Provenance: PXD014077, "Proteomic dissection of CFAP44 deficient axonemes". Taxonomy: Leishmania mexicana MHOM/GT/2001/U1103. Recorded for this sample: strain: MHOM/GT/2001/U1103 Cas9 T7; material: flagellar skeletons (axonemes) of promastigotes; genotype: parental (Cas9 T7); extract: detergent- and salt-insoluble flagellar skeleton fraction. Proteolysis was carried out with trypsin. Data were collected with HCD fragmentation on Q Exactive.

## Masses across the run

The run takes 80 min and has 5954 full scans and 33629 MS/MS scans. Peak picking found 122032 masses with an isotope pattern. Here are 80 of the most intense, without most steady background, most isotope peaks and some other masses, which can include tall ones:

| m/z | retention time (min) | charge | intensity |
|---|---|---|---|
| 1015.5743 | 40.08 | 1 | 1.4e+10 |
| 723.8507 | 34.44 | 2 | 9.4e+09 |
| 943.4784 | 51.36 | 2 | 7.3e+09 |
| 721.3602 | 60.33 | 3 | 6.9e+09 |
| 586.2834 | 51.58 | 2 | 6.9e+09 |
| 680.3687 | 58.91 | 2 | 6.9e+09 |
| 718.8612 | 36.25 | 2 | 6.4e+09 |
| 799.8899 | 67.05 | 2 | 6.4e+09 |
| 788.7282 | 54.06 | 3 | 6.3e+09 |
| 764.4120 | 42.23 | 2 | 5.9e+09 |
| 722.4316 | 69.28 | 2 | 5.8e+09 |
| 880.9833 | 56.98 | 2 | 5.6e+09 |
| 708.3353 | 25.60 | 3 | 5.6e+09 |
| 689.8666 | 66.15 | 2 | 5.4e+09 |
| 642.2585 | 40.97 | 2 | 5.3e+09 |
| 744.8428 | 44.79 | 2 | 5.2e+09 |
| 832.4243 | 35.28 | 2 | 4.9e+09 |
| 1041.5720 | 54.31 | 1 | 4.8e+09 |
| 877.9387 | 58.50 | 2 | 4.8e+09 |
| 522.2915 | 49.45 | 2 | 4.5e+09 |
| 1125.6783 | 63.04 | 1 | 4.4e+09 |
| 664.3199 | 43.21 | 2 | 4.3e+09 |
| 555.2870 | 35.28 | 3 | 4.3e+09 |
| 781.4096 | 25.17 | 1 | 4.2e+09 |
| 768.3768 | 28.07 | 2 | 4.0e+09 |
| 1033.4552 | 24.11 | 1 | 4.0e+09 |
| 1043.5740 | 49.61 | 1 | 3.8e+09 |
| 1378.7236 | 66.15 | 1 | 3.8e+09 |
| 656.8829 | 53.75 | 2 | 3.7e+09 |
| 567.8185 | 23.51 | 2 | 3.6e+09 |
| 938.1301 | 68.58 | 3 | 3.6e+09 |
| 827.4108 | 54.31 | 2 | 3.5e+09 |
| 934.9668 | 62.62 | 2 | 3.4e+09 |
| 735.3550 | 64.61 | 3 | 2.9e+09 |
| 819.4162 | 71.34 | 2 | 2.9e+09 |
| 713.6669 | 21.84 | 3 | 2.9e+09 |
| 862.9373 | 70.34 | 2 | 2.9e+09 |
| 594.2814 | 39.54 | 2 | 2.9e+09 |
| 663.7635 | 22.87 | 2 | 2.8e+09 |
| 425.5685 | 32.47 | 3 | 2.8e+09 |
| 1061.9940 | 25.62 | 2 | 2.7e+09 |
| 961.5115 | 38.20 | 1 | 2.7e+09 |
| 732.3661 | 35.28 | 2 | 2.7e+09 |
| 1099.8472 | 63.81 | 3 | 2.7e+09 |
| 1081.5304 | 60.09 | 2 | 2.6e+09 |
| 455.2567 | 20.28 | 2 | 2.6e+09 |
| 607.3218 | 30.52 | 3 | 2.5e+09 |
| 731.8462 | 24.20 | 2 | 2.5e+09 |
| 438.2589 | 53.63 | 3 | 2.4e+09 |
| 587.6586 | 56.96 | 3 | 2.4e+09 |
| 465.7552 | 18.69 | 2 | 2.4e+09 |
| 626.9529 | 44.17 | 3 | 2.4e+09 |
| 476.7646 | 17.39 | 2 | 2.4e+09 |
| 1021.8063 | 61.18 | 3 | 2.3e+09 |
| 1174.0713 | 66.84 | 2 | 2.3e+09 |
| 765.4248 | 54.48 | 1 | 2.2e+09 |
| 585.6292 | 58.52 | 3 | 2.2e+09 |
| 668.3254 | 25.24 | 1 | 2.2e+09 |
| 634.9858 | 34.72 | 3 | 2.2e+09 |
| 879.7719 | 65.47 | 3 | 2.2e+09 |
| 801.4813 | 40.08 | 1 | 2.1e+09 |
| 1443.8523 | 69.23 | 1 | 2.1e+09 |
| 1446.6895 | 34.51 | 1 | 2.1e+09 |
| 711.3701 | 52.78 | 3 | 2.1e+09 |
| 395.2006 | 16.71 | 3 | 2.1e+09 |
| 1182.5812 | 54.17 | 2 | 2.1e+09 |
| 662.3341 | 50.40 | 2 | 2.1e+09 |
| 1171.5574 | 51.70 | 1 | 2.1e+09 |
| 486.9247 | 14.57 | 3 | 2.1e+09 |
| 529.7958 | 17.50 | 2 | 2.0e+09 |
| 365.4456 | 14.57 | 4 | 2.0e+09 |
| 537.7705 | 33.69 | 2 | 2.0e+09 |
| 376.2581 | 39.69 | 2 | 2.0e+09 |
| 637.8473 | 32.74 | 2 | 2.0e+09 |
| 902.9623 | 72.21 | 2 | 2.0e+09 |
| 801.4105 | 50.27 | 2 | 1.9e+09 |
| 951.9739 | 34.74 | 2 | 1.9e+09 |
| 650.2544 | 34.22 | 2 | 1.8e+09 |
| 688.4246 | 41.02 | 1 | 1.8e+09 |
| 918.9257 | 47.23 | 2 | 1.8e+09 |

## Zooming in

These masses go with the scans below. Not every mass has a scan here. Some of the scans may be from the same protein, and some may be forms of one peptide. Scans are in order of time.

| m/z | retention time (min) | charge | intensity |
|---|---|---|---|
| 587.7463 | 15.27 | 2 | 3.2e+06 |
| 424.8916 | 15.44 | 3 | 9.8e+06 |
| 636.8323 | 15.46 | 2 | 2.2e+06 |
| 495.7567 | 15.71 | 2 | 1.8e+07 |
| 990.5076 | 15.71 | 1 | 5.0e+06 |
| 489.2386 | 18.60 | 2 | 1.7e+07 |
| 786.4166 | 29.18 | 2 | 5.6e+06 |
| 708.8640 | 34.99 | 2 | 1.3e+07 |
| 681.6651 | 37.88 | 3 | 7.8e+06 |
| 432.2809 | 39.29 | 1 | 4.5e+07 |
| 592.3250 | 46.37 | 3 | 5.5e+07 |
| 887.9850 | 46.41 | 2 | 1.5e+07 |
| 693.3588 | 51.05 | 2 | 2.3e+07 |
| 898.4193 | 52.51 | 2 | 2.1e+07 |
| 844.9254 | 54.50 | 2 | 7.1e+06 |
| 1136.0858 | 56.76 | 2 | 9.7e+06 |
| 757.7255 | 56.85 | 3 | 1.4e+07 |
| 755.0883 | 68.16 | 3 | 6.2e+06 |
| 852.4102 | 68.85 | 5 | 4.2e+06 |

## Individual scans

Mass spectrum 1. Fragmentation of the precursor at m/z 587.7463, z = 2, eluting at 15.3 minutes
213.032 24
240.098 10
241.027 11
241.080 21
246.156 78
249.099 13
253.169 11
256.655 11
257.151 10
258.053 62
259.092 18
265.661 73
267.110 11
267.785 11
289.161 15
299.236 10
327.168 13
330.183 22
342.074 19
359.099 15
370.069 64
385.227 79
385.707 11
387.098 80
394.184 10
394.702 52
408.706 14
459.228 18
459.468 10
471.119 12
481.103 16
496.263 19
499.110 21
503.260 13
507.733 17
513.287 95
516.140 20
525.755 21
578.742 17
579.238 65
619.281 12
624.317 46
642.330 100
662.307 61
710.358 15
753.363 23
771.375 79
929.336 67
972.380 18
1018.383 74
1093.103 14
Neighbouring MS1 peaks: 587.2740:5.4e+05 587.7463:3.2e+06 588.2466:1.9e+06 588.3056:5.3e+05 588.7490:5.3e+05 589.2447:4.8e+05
Best match: unidentified

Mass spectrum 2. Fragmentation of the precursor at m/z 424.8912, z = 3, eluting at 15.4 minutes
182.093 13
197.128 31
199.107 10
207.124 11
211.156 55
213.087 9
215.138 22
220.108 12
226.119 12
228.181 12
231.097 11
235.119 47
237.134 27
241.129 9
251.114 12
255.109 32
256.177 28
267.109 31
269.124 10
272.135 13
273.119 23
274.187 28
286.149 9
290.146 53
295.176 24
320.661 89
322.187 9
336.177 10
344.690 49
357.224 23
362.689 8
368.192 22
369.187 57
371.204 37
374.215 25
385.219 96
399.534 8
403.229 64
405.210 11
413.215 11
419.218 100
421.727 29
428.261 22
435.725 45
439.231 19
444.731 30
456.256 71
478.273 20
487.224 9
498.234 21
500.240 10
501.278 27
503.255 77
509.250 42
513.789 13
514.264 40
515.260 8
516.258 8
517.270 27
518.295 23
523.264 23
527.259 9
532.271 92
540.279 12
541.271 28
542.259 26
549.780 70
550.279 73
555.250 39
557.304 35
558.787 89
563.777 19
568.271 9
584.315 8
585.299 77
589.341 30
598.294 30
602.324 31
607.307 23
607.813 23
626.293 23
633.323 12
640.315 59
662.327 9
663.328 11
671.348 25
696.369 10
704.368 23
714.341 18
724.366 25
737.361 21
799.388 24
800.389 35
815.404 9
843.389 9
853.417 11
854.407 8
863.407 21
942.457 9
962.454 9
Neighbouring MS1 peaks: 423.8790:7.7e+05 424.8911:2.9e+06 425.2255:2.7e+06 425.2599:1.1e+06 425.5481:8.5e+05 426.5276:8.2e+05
Best match: RVEAEREIDR
Confidence: fairly high
Source protein: Uncharacterized protein (LMXM_06_0330, E9AKR1)
Peak annotations:
  290.15 y2+
  403.23 y3+
  532.27 y4+
  344.69 y5++
  444.73 y7++
  509.25 y8++
  558.79 y9++
  256.18 b2+
  385.22 b3+
  456.26 b4+
  585.30 b5+
  371.20 b6++
  435.73 b7++
  549.78 b9++
  272.14 y2-H2O+
  273.12 y2-NH3+
  514.26 y4-H2O+
  671.35 y5-NH3+
  336.18 y5-NH3++
  800.39 y6-NH3+
  368.19 b3-NH3+
  439.23 b4-NH3+
  568.27 b5-NH3+
  724.37 b6-NH3+
  362.69 b6-NH3++
  853.42 b7-NH3+
  541.27 b9-NH3++
  228.18 a2+
  357.22 a3+
  428.26 a4+
  557.30 a5+
  419.22 prec-NH3+++
  286.15 int(ER)
  550.28 b9++ isotope

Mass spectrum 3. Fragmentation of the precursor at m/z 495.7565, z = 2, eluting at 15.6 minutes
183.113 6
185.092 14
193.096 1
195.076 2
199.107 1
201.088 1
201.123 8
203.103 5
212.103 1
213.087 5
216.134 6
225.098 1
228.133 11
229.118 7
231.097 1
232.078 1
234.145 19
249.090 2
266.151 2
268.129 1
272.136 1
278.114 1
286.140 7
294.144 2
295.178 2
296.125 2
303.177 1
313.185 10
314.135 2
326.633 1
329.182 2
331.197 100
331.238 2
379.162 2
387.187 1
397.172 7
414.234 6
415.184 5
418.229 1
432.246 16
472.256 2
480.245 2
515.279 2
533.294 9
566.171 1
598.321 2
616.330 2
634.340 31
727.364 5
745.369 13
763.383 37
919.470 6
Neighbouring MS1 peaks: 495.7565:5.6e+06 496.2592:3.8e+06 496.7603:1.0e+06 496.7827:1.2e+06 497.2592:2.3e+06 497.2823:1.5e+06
Best match: QVEQLM[Oxidation]AR
Confidence: fairly high
Source protein: Uncharacterized protein (LMXM_06_0330, E9AKR1)
Peak annotations:
  634.34 y5+
  763.38 y6+
  228.13 b2+
  598.32 b5+
  745.37 b6+
  727.36 b6-H2O+
  329.18 a3+

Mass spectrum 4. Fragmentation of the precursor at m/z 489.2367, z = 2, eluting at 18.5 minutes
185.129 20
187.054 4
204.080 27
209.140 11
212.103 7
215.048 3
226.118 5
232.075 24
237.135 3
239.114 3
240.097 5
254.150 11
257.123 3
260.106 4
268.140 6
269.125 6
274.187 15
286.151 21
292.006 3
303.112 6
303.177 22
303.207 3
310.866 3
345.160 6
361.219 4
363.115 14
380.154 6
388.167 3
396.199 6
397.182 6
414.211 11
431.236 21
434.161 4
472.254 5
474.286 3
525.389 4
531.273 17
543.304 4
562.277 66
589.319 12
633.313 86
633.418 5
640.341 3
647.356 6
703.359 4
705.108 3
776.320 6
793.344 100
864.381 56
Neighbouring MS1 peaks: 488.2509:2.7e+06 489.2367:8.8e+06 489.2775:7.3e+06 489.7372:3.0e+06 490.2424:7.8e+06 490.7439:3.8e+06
Best match: LAC[Carbamidomethyl]AMQQR
Confidence: high
Source protein: Uncharacterized protein (LMXM_06_0330, E9AKR1)
Peak annotations:
  303.18 y2+
  431.24 y3+
  562.28 y4+
  633.31 y5+
  793.34 y6+
  864.38 y7+
  185.13 b2+
  345.16 b3+
  286.15 y2-NH3+
  414.21 y3-NH3+
  776.32 y6-NH3+
  204.08 int(AC[Carbamidomethyl]-CO)
  232.08 int(AC[Carbamidomethyl])
  257.12 int(QQ)
  260.11 int(MQ)
  303.11 int(AC[Carbamidomethyl]A)
  363.12 int(C[Carbamidomethyl]AM)
  388.17 int(MQQ)

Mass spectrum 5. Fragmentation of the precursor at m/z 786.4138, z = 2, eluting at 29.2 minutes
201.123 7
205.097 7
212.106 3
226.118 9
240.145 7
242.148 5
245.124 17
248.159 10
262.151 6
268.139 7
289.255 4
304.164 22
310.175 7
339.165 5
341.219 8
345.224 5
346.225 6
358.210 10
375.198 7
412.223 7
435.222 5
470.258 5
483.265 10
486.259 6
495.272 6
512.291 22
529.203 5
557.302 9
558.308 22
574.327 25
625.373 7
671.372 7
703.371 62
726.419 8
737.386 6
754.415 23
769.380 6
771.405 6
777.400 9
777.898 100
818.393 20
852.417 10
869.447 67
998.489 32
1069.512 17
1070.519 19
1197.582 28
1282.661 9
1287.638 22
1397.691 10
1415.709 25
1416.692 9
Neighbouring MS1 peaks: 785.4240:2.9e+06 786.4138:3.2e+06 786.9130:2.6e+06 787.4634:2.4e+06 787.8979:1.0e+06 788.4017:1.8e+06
Best match: RQVQLEDEAQLSR
Confidence: high
Source protein: Uncharacterized protein (LMXM_06_0330, E9AKR1)
Peak annotations:
  262.15 y2+
  574.33 y5+
  703.37 y6+
  818.39 y7+
  1287.64 y11+
  1415.71 y12+
  512.29 b4+
  625.37 b5+
  754.42 b6+
  869.45 b7+
  435.22 b7++
  998.49 b8+
  1069.51 b9+
  1197.58 b10+
  1397.69 b12+
  245.12 y2-NH3+
  358.21 y3-NH3+
  486.26 y4-NH3+
  557.30 y5-NH3+
  268.14 b2-NH3+
  495.27 b4-NH3+
  737.39 b6-NH3+
  852.42 b7-NH3+
  726.42 a6+
  777.40 prec-H2O++
  777.90 prec-NH3++
  201.12 int(LS)
  242.15 int(QL)
  341.22 int(VQL)
  470.26 int(VQLE)
  1070.52 b9+ isotope

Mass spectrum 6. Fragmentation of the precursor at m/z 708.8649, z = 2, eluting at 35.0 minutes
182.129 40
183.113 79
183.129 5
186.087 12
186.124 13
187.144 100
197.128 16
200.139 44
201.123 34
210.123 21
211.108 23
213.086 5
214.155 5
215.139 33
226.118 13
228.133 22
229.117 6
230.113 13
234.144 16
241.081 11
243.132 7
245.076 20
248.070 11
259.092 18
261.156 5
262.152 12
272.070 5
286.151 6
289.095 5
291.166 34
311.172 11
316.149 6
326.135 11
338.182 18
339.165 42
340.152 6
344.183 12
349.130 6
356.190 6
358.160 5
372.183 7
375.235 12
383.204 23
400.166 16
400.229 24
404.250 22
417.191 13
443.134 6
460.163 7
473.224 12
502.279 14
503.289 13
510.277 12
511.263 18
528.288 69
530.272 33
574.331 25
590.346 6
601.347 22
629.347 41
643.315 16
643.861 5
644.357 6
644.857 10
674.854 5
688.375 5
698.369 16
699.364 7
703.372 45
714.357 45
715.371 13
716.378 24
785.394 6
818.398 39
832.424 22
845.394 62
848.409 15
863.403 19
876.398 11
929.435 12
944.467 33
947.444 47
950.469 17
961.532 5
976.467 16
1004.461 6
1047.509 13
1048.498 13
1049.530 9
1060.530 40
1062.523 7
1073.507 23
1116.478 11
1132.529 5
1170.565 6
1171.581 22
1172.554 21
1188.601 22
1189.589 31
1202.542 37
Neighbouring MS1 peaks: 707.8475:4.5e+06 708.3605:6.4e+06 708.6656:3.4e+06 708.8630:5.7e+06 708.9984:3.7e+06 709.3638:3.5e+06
Best match: QVQLEDEAQLSR via the M+1 peak
Confidence: high
Source protein: Uncharacterized protein (LMXM_06_0330, E9AKR1)
Peak annotations:
  262.15 y2+
  375.24 y3+
  503.29 y4+
  574.33 y5+
  703.37 y6+
  818.40 y7+
  947.44 y8+
  1060.53 y9+
  1188.60 y10+
  228.13 b2+
  356.19 b3+
  929.44 y8-H2O+
  1170.57 y10-H2O+
  210.12 b2-H2O+
  211.11 b2-NH3+
  338.18 b3-H2O+
  339.17 b3-NH3+
  200.14 a2+
  699.36 prec-H2O++
  340.15 int(LED-H2O)
  358.16 int(LED)

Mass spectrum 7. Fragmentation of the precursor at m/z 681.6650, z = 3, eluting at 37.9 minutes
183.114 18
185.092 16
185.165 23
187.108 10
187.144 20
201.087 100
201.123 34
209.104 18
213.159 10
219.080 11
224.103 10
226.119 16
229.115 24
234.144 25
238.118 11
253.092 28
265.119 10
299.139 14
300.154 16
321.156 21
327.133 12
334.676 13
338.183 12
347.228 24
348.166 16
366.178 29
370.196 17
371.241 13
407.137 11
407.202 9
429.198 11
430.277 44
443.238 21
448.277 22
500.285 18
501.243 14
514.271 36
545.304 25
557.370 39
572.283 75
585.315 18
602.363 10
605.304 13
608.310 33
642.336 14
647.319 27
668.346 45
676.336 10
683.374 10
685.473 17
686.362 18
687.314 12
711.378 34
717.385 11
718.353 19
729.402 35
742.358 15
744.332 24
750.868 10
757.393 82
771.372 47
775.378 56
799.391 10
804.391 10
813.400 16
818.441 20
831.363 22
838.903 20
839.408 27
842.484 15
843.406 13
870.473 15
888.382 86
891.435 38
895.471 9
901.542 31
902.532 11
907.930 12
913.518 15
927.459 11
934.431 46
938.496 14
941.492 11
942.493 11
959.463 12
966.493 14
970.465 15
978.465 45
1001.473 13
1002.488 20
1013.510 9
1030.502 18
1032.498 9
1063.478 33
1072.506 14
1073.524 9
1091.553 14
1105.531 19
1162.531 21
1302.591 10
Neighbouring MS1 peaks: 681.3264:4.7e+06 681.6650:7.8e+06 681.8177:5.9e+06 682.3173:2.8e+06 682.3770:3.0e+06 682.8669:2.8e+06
Best match: LDHAFRTEALGSGDAYYR via the M+1 peak
Confidence: high
Source protein: Uncharacterized protein (LMXM_06_0330, E9AKR1)
Peak annotations:
  338.18 y2+
  501.24 y3+
  572.28 y4+
  687.31 y5+
  744.33 y6+
  831.36 y7+
  888.38 y8+
  1001.47 y9+
  1072.51 y10+
  1302.59 y12+
  838.90 y15++
  229.12 b2+
  366.18 b3+
  970.47 b8+
  771.37 b15++
  934.43 b17++
  321.16 y2-NH3+
  348.17 b3-H2O+
  201.12 a2+
  839.41 y15++ isotope

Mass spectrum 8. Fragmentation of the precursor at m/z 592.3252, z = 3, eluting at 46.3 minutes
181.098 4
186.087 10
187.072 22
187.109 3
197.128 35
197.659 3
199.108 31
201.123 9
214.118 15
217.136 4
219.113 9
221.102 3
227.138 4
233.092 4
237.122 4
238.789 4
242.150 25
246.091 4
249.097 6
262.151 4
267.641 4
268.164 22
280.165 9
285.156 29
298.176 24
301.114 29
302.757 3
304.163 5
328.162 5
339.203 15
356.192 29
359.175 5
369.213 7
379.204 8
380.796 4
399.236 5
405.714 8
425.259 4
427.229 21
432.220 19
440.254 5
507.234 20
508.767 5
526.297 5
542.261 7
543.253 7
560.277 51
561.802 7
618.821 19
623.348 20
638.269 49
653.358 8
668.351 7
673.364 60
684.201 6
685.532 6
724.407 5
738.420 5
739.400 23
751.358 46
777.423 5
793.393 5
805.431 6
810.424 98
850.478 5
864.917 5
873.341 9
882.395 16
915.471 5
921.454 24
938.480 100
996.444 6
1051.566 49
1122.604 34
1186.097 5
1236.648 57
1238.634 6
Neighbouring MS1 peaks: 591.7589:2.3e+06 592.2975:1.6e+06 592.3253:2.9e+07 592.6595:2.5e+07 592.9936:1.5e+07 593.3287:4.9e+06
Best match: TPVAAVNALQHIQQER
Confidence: high
Source protein: Uncharacterized protein (LMXM_06_0330, E9AKR1)
Peak annotations:
  304.16 y2+
  432.22 y3+
  560.28 y4+
  673.36 y5+
  810.42 y6+
  405.71 y6++
  938.48 y7+
  1051.57 y8+
  1122.60 y9+
  561.80 y9++
  1236.65 y10+
  618.82 y10++
  668.35 y11++
  739.40 y13++
  199.11 b2+
  298.18 b3+
  369.21 b4+
  440.25 b5+
  653.36 b7+
  724.41 b8+
  542.26 y4-H2O+
  543.25 y4-NH3+
  793.39 y6-NH3+
  921.45 y7-NH3+
  181.10 b2-H2O+
  280.17 b3-H2O+
  186.09 int(NA)
  197.13 int(PV)
  214.12 int(VN)
  242.15 int(LQ)
  268.16 int(PVA)
  285.16 int(AVN)
  339.20 int(PVAA)
  356.19 int(AAVN)
  427.23 int(NALQ)
Likely co-fragmented peptide: DANMLMNMSR (2+, m/z 591.76): b2+ 187.07, y2+ 262.15, b3+ 301.11, y4+ 507.23, y6+ 751.36, y7+ 882.40, y8+ 996.44

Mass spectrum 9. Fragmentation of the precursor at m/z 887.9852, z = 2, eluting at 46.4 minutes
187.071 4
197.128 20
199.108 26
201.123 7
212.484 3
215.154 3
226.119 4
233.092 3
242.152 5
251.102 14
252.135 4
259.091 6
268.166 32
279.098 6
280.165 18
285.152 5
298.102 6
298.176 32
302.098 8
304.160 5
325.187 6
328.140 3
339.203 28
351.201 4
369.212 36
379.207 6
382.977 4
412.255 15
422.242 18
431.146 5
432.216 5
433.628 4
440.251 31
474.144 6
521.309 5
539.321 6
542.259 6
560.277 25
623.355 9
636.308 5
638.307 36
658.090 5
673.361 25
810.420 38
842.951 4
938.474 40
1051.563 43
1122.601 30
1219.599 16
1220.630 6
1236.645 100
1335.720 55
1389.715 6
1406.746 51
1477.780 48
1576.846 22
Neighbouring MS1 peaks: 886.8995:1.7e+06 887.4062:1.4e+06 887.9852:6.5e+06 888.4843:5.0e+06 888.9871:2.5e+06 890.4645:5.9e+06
The same neutral mass as scan 8, at another charge and at about the same time. Recurring here: that scan's y3+, y4+, y5+, y6+, y7+, y8+, y9+ and y10+.
Best match: TPVAAVNALQHIQQER
Confidence: high
Source protein: Uncharacterized protein (LMXM_06_0330, E9AKR1)
Peak annotations:
  304.16 y2+
  432.22 y3+
  560.28 y4+
  673.36 y5+
  810.42 y6+
  938.47 y7+
  1051.56 y8+
  1122.60 y9+
  1236.65 y10+
  1335.72 y11+
  1406.75 y12+
  1477.78 y13+
  1576.85 y14+
  199.11 b2+
  298.18 b3+
  369.21 b4+
  440.25 b5+
  539.32 b6+
  542.26 y4-H2O+
  1219.60 y10-NH3+
  1389.72 y12-NH3+
  280.17 b3-H2O+
  351.20 b4-H2O+
  422.24 b5-H2O+
  521.31 b6-H2O+
  412.26 a5+
  197.13 int(PV)
  242.15 int(LQ)
  268.17 int(PVA)
  339.20 int(PVAA)
  379.21 int(LQH)

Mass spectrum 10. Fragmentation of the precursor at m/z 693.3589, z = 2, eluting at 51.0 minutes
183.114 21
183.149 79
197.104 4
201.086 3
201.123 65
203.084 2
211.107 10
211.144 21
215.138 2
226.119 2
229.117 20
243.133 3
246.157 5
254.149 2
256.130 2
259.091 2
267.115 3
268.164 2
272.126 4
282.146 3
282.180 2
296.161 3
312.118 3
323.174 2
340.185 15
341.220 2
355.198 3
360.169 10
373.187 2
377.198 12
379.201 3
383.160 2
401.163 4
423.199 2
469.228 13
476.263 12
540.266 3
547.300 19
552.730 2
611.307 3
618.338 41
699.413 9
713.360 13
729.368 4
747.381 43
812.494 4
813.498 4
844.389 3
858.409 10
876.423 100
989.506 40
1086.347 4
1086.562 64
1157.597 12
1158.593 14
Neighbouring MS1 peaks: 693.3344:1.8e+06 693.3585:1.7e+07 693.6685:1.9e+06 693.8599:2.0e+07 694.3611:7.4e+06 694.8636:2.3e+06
Best match: EVAPIEEAAVMAR
Confidence: high
Source protein: Uncharacterized protein (LMXM_06_0330, E9AKR1)
Peak annotations:
  246.16 y2+
  377.20 y3+
  476.26 y4+
  547.30 y5+
  618.34 y6+
  747.38 y7+
  876.42 y8+
  989.51 y9+
  1086.56 y10+
  1157.60 y11+
  229.12 b2+
  360.17 y3-NH3+
  729.37 y7-H2O+
  858.41 y8-H2O+
  211.11 b2-H2O+
  282.15 b3-H2O+
  379.20 b4-H2O+
  201.12 a2+
  183.15 int(PI-CO)
  201.09 int(EA)
  203.08 int(MA)
  211.14 int(PI)
  215.14 int(IE-CO)
  243.13 int(IE)
  259.09 int(EE)
  268.16 int(VAP)
  272.13 int(EAA)
  282.18 int(API)
  340.19 int(PIE)
  373.19 int(AAVM)
  401.16 int(EEAA)
  469.23 int(PIEE)
  540.27 int(PIEEA)
  611.31 int(PIEEAA)
  1158.59 y11+ isotope

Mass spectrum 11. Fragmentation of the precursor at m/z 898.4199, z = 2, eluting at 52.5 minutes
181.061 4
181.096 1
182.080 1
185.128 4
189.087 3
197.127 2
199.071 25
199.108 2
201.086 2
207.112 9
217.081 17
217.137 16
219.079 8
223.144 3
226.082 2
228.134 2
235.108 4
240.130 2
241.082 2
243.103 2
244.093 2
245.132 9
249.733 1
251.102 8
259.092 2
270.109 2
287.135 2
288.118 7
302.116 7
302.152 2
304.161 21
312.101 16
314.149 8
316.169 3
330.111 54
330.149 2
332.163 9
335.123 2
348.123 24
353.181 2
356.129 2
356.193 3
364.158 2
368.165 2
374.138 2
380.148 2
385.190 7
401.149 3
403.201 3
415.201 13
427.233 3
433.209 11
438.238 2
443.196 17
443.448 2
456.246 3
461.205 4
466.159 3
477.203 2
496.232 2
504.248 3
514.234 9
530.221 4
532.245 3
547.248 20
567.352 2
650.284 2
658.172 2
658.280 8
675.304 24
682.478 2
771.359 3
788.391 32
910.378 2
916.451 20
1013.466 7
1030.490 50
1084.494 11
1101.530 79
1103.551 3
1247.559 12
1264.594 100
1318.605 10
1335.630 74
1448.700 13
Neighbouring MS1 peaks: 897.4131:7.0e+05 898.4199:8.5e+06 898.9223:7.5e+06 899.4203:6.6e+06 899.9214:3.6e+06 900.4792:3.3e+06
Best match: ESMLAYANQLQNEER
Confidence: high
Source protein: Uncharacterized protein (LMXM_06_0330, E9AKR1)
Peak annotations:
  304.16 y2+
  433.21 y3+
  547.25 y4+
  675.30 y5+
  788.39 y6+
  916.45 y7+
  1030.49 y8+
  1101.53 y9+
  1264.59 y10+
  1335.63 y11+
  1448.70 y12+
  217.08 b2+
  348.12 b3+
  461.21 b4+
  532.25 b5+
  287.14 y2-NH3+
  530.22 y4-NH3+
  658.28 y5-NH3+
  771.36 y6-NH3+
  1013.47 y8-NH3+
  1084.49 y9-NH3+
  1247.56 y10-NH3+
  1318.61 y11-NH3+
  199.07 b2-H2O+
  330.11 b3-H2O+
  443.20 b4-H2O+
  514.23 b5-H2O+
  189.09 a2+
  504.25 a5+
  185.13 int(LA)
  207.11 int(AY-CO)
  217.14 int(ML-CO)
  219.08 int(SM)
  226.08 int(NE-H2O)
  235.11 int(AY)
  241.08 int(EE-H2O)
  244.09 int(NE)
  245.13 int(ML)
  259.09 int(EE)
  314.15 int(ANQ)
  316.17 int(MLA)
  332.16 int(SML)
  356.19 int(NQL)
  403.20 int(SMLA)
  427.23 int(ANQL)

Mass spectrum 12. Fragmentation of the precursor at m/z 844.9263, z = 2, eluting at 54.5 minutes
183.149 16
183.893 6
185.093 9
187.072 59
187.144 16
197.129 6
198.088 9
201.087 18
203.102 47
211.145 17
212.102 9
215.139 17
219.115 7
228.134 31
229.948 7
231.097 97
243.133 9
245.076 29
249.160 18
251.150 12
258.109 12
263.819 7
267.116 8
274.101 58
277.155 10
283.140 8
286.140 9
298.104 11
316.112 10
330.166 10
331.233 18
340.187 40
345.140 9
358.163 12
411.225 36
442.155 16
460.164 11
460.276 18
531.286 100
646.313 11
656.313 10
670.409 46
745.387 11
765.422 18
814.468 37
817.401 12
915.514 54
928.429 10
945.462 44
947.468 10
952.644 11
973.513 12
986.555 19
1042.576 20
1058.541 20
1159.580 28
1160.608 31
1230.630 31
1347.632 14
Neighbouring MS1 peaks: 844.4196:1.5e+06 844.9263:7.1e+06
Best match: TEVQATLEAVDGLGER via the M+1 peak
Confidence: fairly high
Other candidates: TEVQ[Deamidated]ATLEAVDGLGER - very low
Source protein: Uncharacterized protein (LMXM_06_0330, E9AKR1)
Peak annotations (first sequence):
  531.29 y5+
  646.31 y6+
  745.39 y7+
  945.46 y9+
  1058.54 y10+
  1159.58 y11+
  1230.63 y12+
  231.10 b2+
  330.17 b3+
  928.43 y9-NH3+
  203.10 a2+
  228.13 int(GLG)
  286.14 int(AVD)
Likely co-fragmented peptide: SGEADELATGSPLEALK (2+, m/z 844.42): b3+ 274.10, y3+ 331.23, b4+ 345.14, b5+ 460.16, y4+ 460.28, y6+ 670.41, y8+ 814.47, y9+ 915.51, y10+ 986.56

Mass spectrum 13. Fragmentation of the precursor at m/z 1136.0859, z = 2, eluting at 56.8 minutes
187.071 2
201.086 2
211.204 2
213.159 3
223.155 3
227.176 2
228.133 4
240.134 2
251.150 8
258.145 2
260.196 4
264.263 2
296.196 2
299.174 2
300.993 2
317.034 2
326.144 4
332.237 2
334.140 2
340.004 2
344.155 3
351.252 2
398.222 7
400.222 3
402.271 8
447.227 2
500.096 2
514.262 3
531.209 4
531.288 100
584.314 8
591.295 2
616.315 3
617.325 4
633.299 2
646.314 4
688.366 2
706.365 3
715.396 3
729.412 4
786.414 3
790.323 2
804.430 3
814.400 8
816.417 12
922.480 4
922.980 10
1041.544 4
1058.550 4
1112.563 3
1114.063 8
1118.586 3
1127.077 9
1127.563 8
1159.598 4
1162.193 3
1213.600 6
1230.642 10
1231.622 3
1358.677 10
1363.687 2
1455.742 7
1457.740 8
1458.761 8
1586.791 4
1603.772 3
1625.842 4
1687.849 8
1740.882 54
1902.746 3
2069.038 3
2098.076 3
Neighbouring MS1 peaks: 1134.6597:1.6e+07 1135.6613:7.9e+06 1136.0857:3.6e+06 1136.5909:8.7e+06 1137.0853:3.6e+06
Best match: INAERTEVQATLEAVDGLGER
Confidence: high
Source protein: Uncharacterized protein (LMXM_06_0330, E9AKR1)
Peak annotations:
  531.29 y5+
  646.31 y6+
  816.42 y8+
  1058.55 y10+
  1159.60 y11+
  1230.64 y12+
  1358.68 y13+
  1457.74 y14+
  1586.79 y15+
  1687.85 y16+
  922.48 y17++
  228.13 b2+
  299.17 b3+
  584.31 b5+
  814.40 b7+
  1041.54 b9+
  1112.56 b10+
  1213.60 b11+
  1455.74 b13+
  1625.84 b15+
  1740.88 b16+
  344.16 y3-NH3+
  514.26 y5-NH3+
  804.43 b15-H2O++
  786.41 a7+
  1127.08 prec-H2O++
  1127.56 prec-NH3++
  187.07 int(GE)
  201.09 int(AE)

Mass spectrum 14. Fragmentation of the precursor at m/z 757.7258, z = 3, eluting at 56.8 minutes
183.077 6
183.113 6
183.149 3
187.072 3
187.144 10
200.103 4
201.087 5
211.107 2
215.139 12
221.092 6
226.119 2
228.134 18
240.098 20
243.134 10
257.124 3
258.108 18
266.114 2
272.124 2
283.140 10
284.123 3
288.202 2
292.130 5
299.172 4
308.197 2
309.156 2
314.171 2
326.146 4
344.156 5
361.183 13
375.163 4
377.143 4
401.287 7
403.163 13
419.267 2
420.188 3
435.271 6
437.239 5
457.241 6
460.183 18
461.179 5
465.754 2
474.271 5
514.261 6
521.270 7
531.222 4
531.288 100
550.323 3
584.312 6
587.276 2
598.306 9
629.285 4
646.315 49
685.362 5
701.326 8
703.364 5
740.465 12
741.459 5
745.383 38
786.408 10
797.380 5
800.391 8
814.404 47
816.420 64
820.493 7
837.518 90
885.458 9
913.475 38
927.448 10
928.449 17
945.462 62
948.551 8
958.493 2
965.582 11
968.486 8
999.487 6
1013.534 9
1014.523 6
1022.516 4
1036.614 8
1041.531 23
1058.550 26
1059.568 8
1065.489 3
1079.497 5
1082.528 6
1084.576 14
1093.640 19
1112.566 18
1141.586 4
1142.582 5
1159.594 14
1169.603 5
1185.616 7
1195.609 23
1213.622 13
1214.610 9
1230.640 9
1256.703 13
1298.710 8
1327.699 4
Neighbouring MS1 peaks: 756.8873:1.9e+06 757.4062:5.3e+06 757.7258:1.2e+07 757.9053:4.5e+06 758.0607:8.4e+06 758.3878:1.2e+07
The same neutral mass as scan 13, at another charge and at about the same time. The peaks in common include scan 13's b10+, b11+, y5+, y6+, y8+, y10+, y11+ and y12+.
Best match: INAERTEVQATLEAVDGLGER
Confidence: high
Source protein: Uncharacterized protein (LMXM_06_0330, E9AKR1)
Peak annotations:
  361.18 y3+
  474.27 y4+
  531.29 y5+
  646.32 y6+
  745.38 y7+
  816.42 y8+
  945.46 y9+
  1058.55 y10+
  1159.59 y11+
  1230.64 y12+
  1022.52 y19++
  228.13 b2+
  299.17 b3+
  584.31 b5+
  685.36 b6+
  814.40 b7+
  913.48 b8+
  457.24 b8++
  1041.53 b9+
  521.27 b9++
  1112.57 b10+
  1213.62 b11+
  344.16 y3-NH3+
  514.26 y5-NH3+
  629.29 y6-NH3+
  927.45 y9-H2O+
  1141.59 y11-H2O+
  211.11 b2-NH3+
  797.38 b7-NH3+
  1195.61 b11-H2O+
  598.31 b11-H2O++
  786.41 a7+
  1013.53 a9+
  1084.58 a10+
  1185.62 a11+
  183.08 int(AE-H2O)
  187.07 int(GE)
  187.14 int(TL-CO)
  200.10 int(QA)
  201.09 int(AE)
  215.14 int(TL)
  243.13 int(LE)
  272.12 int(VDG)
  314.17 int(LEA)
  1142.58 y11-H2O+ isotope

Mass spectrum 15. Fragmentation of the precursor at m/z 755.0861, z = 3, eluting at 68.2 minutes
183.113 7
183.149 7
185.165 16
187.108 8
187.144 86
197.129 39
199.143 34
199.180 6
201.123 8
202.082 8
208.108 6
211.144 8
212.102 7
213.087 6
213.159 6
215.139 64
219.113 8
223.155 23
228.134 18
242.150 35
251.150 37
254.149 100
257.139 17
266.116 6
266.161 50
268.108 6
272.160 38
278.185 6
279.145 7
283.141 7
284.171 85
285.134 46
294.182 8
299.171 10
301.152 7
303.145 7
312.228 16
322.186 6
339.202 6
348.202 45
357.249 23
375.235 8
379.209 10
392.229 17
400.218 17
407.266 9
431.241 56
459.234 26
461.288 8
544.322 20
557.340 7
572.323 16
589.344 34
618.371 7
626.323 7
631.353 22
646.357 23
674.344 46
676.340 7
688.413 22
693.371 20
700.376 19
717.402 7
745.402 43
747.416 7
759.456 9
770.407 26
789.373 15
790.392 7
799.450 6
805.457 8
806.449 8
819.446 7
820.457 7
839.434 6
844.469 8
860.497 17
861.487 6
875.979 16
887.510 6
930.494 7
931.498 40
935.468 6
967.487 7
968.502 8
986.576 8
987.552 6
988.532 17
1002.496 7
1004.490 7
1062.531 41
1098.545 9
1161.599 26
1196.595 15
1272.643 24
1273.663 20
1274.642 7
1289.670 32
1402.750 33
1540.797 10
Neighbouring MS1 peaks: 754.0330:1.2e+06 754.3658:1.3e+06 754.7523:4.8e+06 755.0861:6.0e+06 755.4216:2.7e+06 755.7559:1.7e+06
Best match: LTGLQPLHLQVMSVNSLFHK via the M+1 peak
Confidence: high
Source protein: Uncharacterized protein (LMXM_06_0330, E9AKR1)
Peak annotations:
  284.17 y2+
  431.24 y3+
  544.32 y4+
  631.35 y5+
  745.40 y6+
  844.47 y7+
  931.50 y8+
  1062.53 y9+
  1161.60 y10+
  1289.67 y11+
  1402.75 y12+
  770.41 y13++
  215.14 b2+
  272.16 b3+
  860.50 b8+
  266.16 y2-H2O+
  1272.64 y11-NH3+
  693.37 y12-NH3++
  930.49 y16-H2O++
  197.13 b2-H2O+
  254.15 b3-H2O+
  187.14 a2+
  183.11 int(SL-H2O)
  183.15 int(PL-CO)
  187.11 int(SV)
  201.12 int(SL)
  202.08 int(NS)
  211.14 int(PL)
  223.16 int(LH-CO)
  228.13 int(QV)
  242.15 int(LQ)
  251.15 int(LH)
  257.14 int(FH-CO)
  283.14 int(SVN-H2O)
  285.13 int(FH)
  299.17 int(GLQ)
  301.15 int(SVN)
  339.20 int(LQP)
  348.20 int(PLH)
  379.21 int(HLQ)
  400.22 int(TGLQ)
  461.29 int(PLHL)
  589.34 int(PLHLQ)
  688.41 int(PLHLQV)

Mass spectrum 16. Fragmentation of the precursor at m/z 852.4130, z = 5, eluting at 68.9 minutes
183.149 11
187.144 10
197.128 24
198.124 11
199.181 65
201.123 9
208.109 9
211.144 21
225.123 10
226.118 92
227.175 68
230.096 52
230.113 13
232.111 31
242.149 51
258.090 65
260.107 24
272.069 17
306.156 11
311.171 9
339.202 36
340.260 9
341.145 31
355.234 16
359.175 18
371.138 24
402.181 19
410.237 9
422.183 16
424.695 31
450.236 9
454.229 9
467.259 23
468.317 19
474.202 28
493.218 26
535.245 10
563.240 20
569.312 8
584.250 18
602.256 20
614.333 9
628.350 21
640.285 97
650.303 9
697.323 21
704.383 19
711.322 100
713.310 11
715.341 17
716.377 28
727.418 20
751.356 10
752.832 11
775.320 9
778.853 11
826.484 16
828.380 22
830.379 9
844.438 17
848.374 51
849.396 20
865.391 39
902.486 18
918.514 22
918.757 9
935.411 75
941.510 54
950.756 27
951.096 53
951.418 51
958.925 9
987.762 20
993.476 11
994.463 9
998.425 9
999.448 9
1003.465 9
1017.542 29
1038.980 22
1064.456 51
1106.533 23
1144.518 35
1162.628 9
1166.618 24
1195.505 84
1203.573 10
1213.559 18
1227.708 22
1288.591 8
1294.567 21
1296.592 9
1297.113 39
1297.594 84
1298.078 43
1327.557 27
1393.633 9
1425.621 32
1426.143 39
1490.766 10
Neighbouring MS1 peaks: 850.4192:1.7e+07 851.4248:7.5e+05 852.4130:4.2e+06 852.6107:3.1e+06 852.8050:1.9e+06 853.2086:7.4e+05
Best match: LLLQC[Carbamidomethyl]VVDPQLQPC[Carbamidomethyl]PAHPDRAVEYYVMESHAFAC[Carbamidomethyl]SR via the M+1 peak
Confidence: high
Source protein: Uncharacterized protein (LMXM_06_0330, E9AKR1)
Peak annotations:
  422.18 y3+
  493.22 y4+
  640.29 y5+
  711.32 y6+
  848.37 y7+
  424.70 y7++
  935.41 y8+
  1064.46 y9+
  1195.51 y10+
  1294.57 y11+
  1144.52 y19++
  1425.62 y24++
  950.76 y24+++
  227.18 b2+
  340.26 b3+
  468.32 b4+
  628.35 b5+
  727.42 b6+
  826.48 b7+
  941.51 b8+
  1166.62 b10+
  830.38 y7-H2O+
  951.42 y16-H2O++
  1288.59 y22-NH3++
  199.18 a2+
  198.12 int(PQ-CO)
  226.12 int(PQ)
  230.10 int(PC[Carbamidomethyl]-CO)
  232.11 int(C[Carbamidomethyl]V-CO)
  242.15 int(LQ)
  258.09 int(PC[Carbamidomethyl])
  260.11 int(C[Carbamidomethyl]V)
  306.16 int(PAH)
  339.20 int(PQL)
  341.15 int(DPQ)
  355.23 int(LLQ)
  359.18 int(C[Carbamidomethyl]VV)
  402.18 int(LQC[Carbamidomethyl])
  454.23 int(DPQL)
  467.26 int(PQLQ)
  474.20 int(C[Carbamidomethyl]VVD)
  563.24 int(PC[Carbamidomethyl]PAH)
  951.10 y24+++ isotope

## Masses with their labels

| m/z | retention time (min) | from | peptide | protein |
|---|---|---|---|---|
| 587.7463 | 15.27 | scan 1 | no label | - |
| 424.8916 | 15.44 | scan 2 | RVEAEREIDR | Uncharacterized protein (E9AKR1) |
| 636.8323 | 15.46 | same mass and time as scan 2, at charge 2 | RVEAEREIDR | Uncharacterized protein (E9AKR1) |
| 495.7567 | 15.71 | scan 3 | QVEQLM[Oxidation]AR | Uncharacterized protein (E9AKR1) |
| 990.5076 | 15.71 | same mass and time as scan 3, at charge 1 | QVEQLM[Oxidation]AR | Uncharacterized protein (E9AKR1) |
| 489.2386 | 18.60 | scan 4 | LAC[Carbamidomethyl]AMQQR | Uncharacterized protein (E9AKR1) |
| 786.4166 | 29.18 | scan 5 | RQVQLEDEAQLSR | Uncharacterized protein (E9AKR1) |
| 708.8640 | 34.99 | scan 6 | QVQLEDEAQLSR via the M+1 peak | Uncharacterized protein (E9AKR1) |
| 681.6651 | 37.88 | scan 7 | LDHAFRTEALGSGDAYYR via the M+1 peak | Uncharacterized protein (E9AKR1) |
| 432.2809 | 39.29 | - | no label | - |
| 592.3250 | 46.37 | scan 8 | TPVAAVNALQHIQQER | Uncharacterized protein (E9AKR1) |
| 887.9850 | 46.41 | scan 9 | TPVAAVNALQHIQQER | Uncharacterized protein (E9AKR1) |
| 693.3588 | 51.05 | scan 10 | EVAPIEEAAVMAR | Uncharacterized protein (E9AKR1) |
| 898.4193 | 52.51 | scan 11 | ESMLAYANQLQNEER | Uncharacterized protein (E9AKR1) |
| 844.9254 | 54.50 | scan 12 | TEVQATLEAVDGLGER via the M+1 peak | Uncharacterized protein (E9AKR1) |
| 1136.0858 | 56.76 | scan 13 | INAERTEVQATLEAVDGLGER | Uncharacterized protein (E9AKR1) |
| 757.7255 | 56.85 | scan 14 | INAERTEVQATLEAVDGLGER | Uncharacterized protein (E9AKR1) |
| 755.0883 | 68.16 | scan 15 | LTGLQPLHLQVMSVNSLFHK via the M+1 peak | Uncharacterized protein (E9AKR1) |
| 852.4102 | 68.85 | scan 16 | LLLQC[Carbamidomethyl]VVDPQLQPC[Carbamidomethyl]PAHPDRAVEYYVMESHAFAC[Carbamidomethyl]SR via the M+1 peak | Uncharacterized protein (E9AKR1) |

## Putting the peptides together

- Scans 2, 3, 4, 5, 6, 7, 8, 9, 10, 11, 12, 13, 14, 15 and 16: 13 peptides of Uncharacterized protein (LMXM_06_0330, E9AKR1). These scans cover residues 537-554, 563-582, 729-764, 775-787, 802-816, 824-833 and 847-912 of its 1185 residues.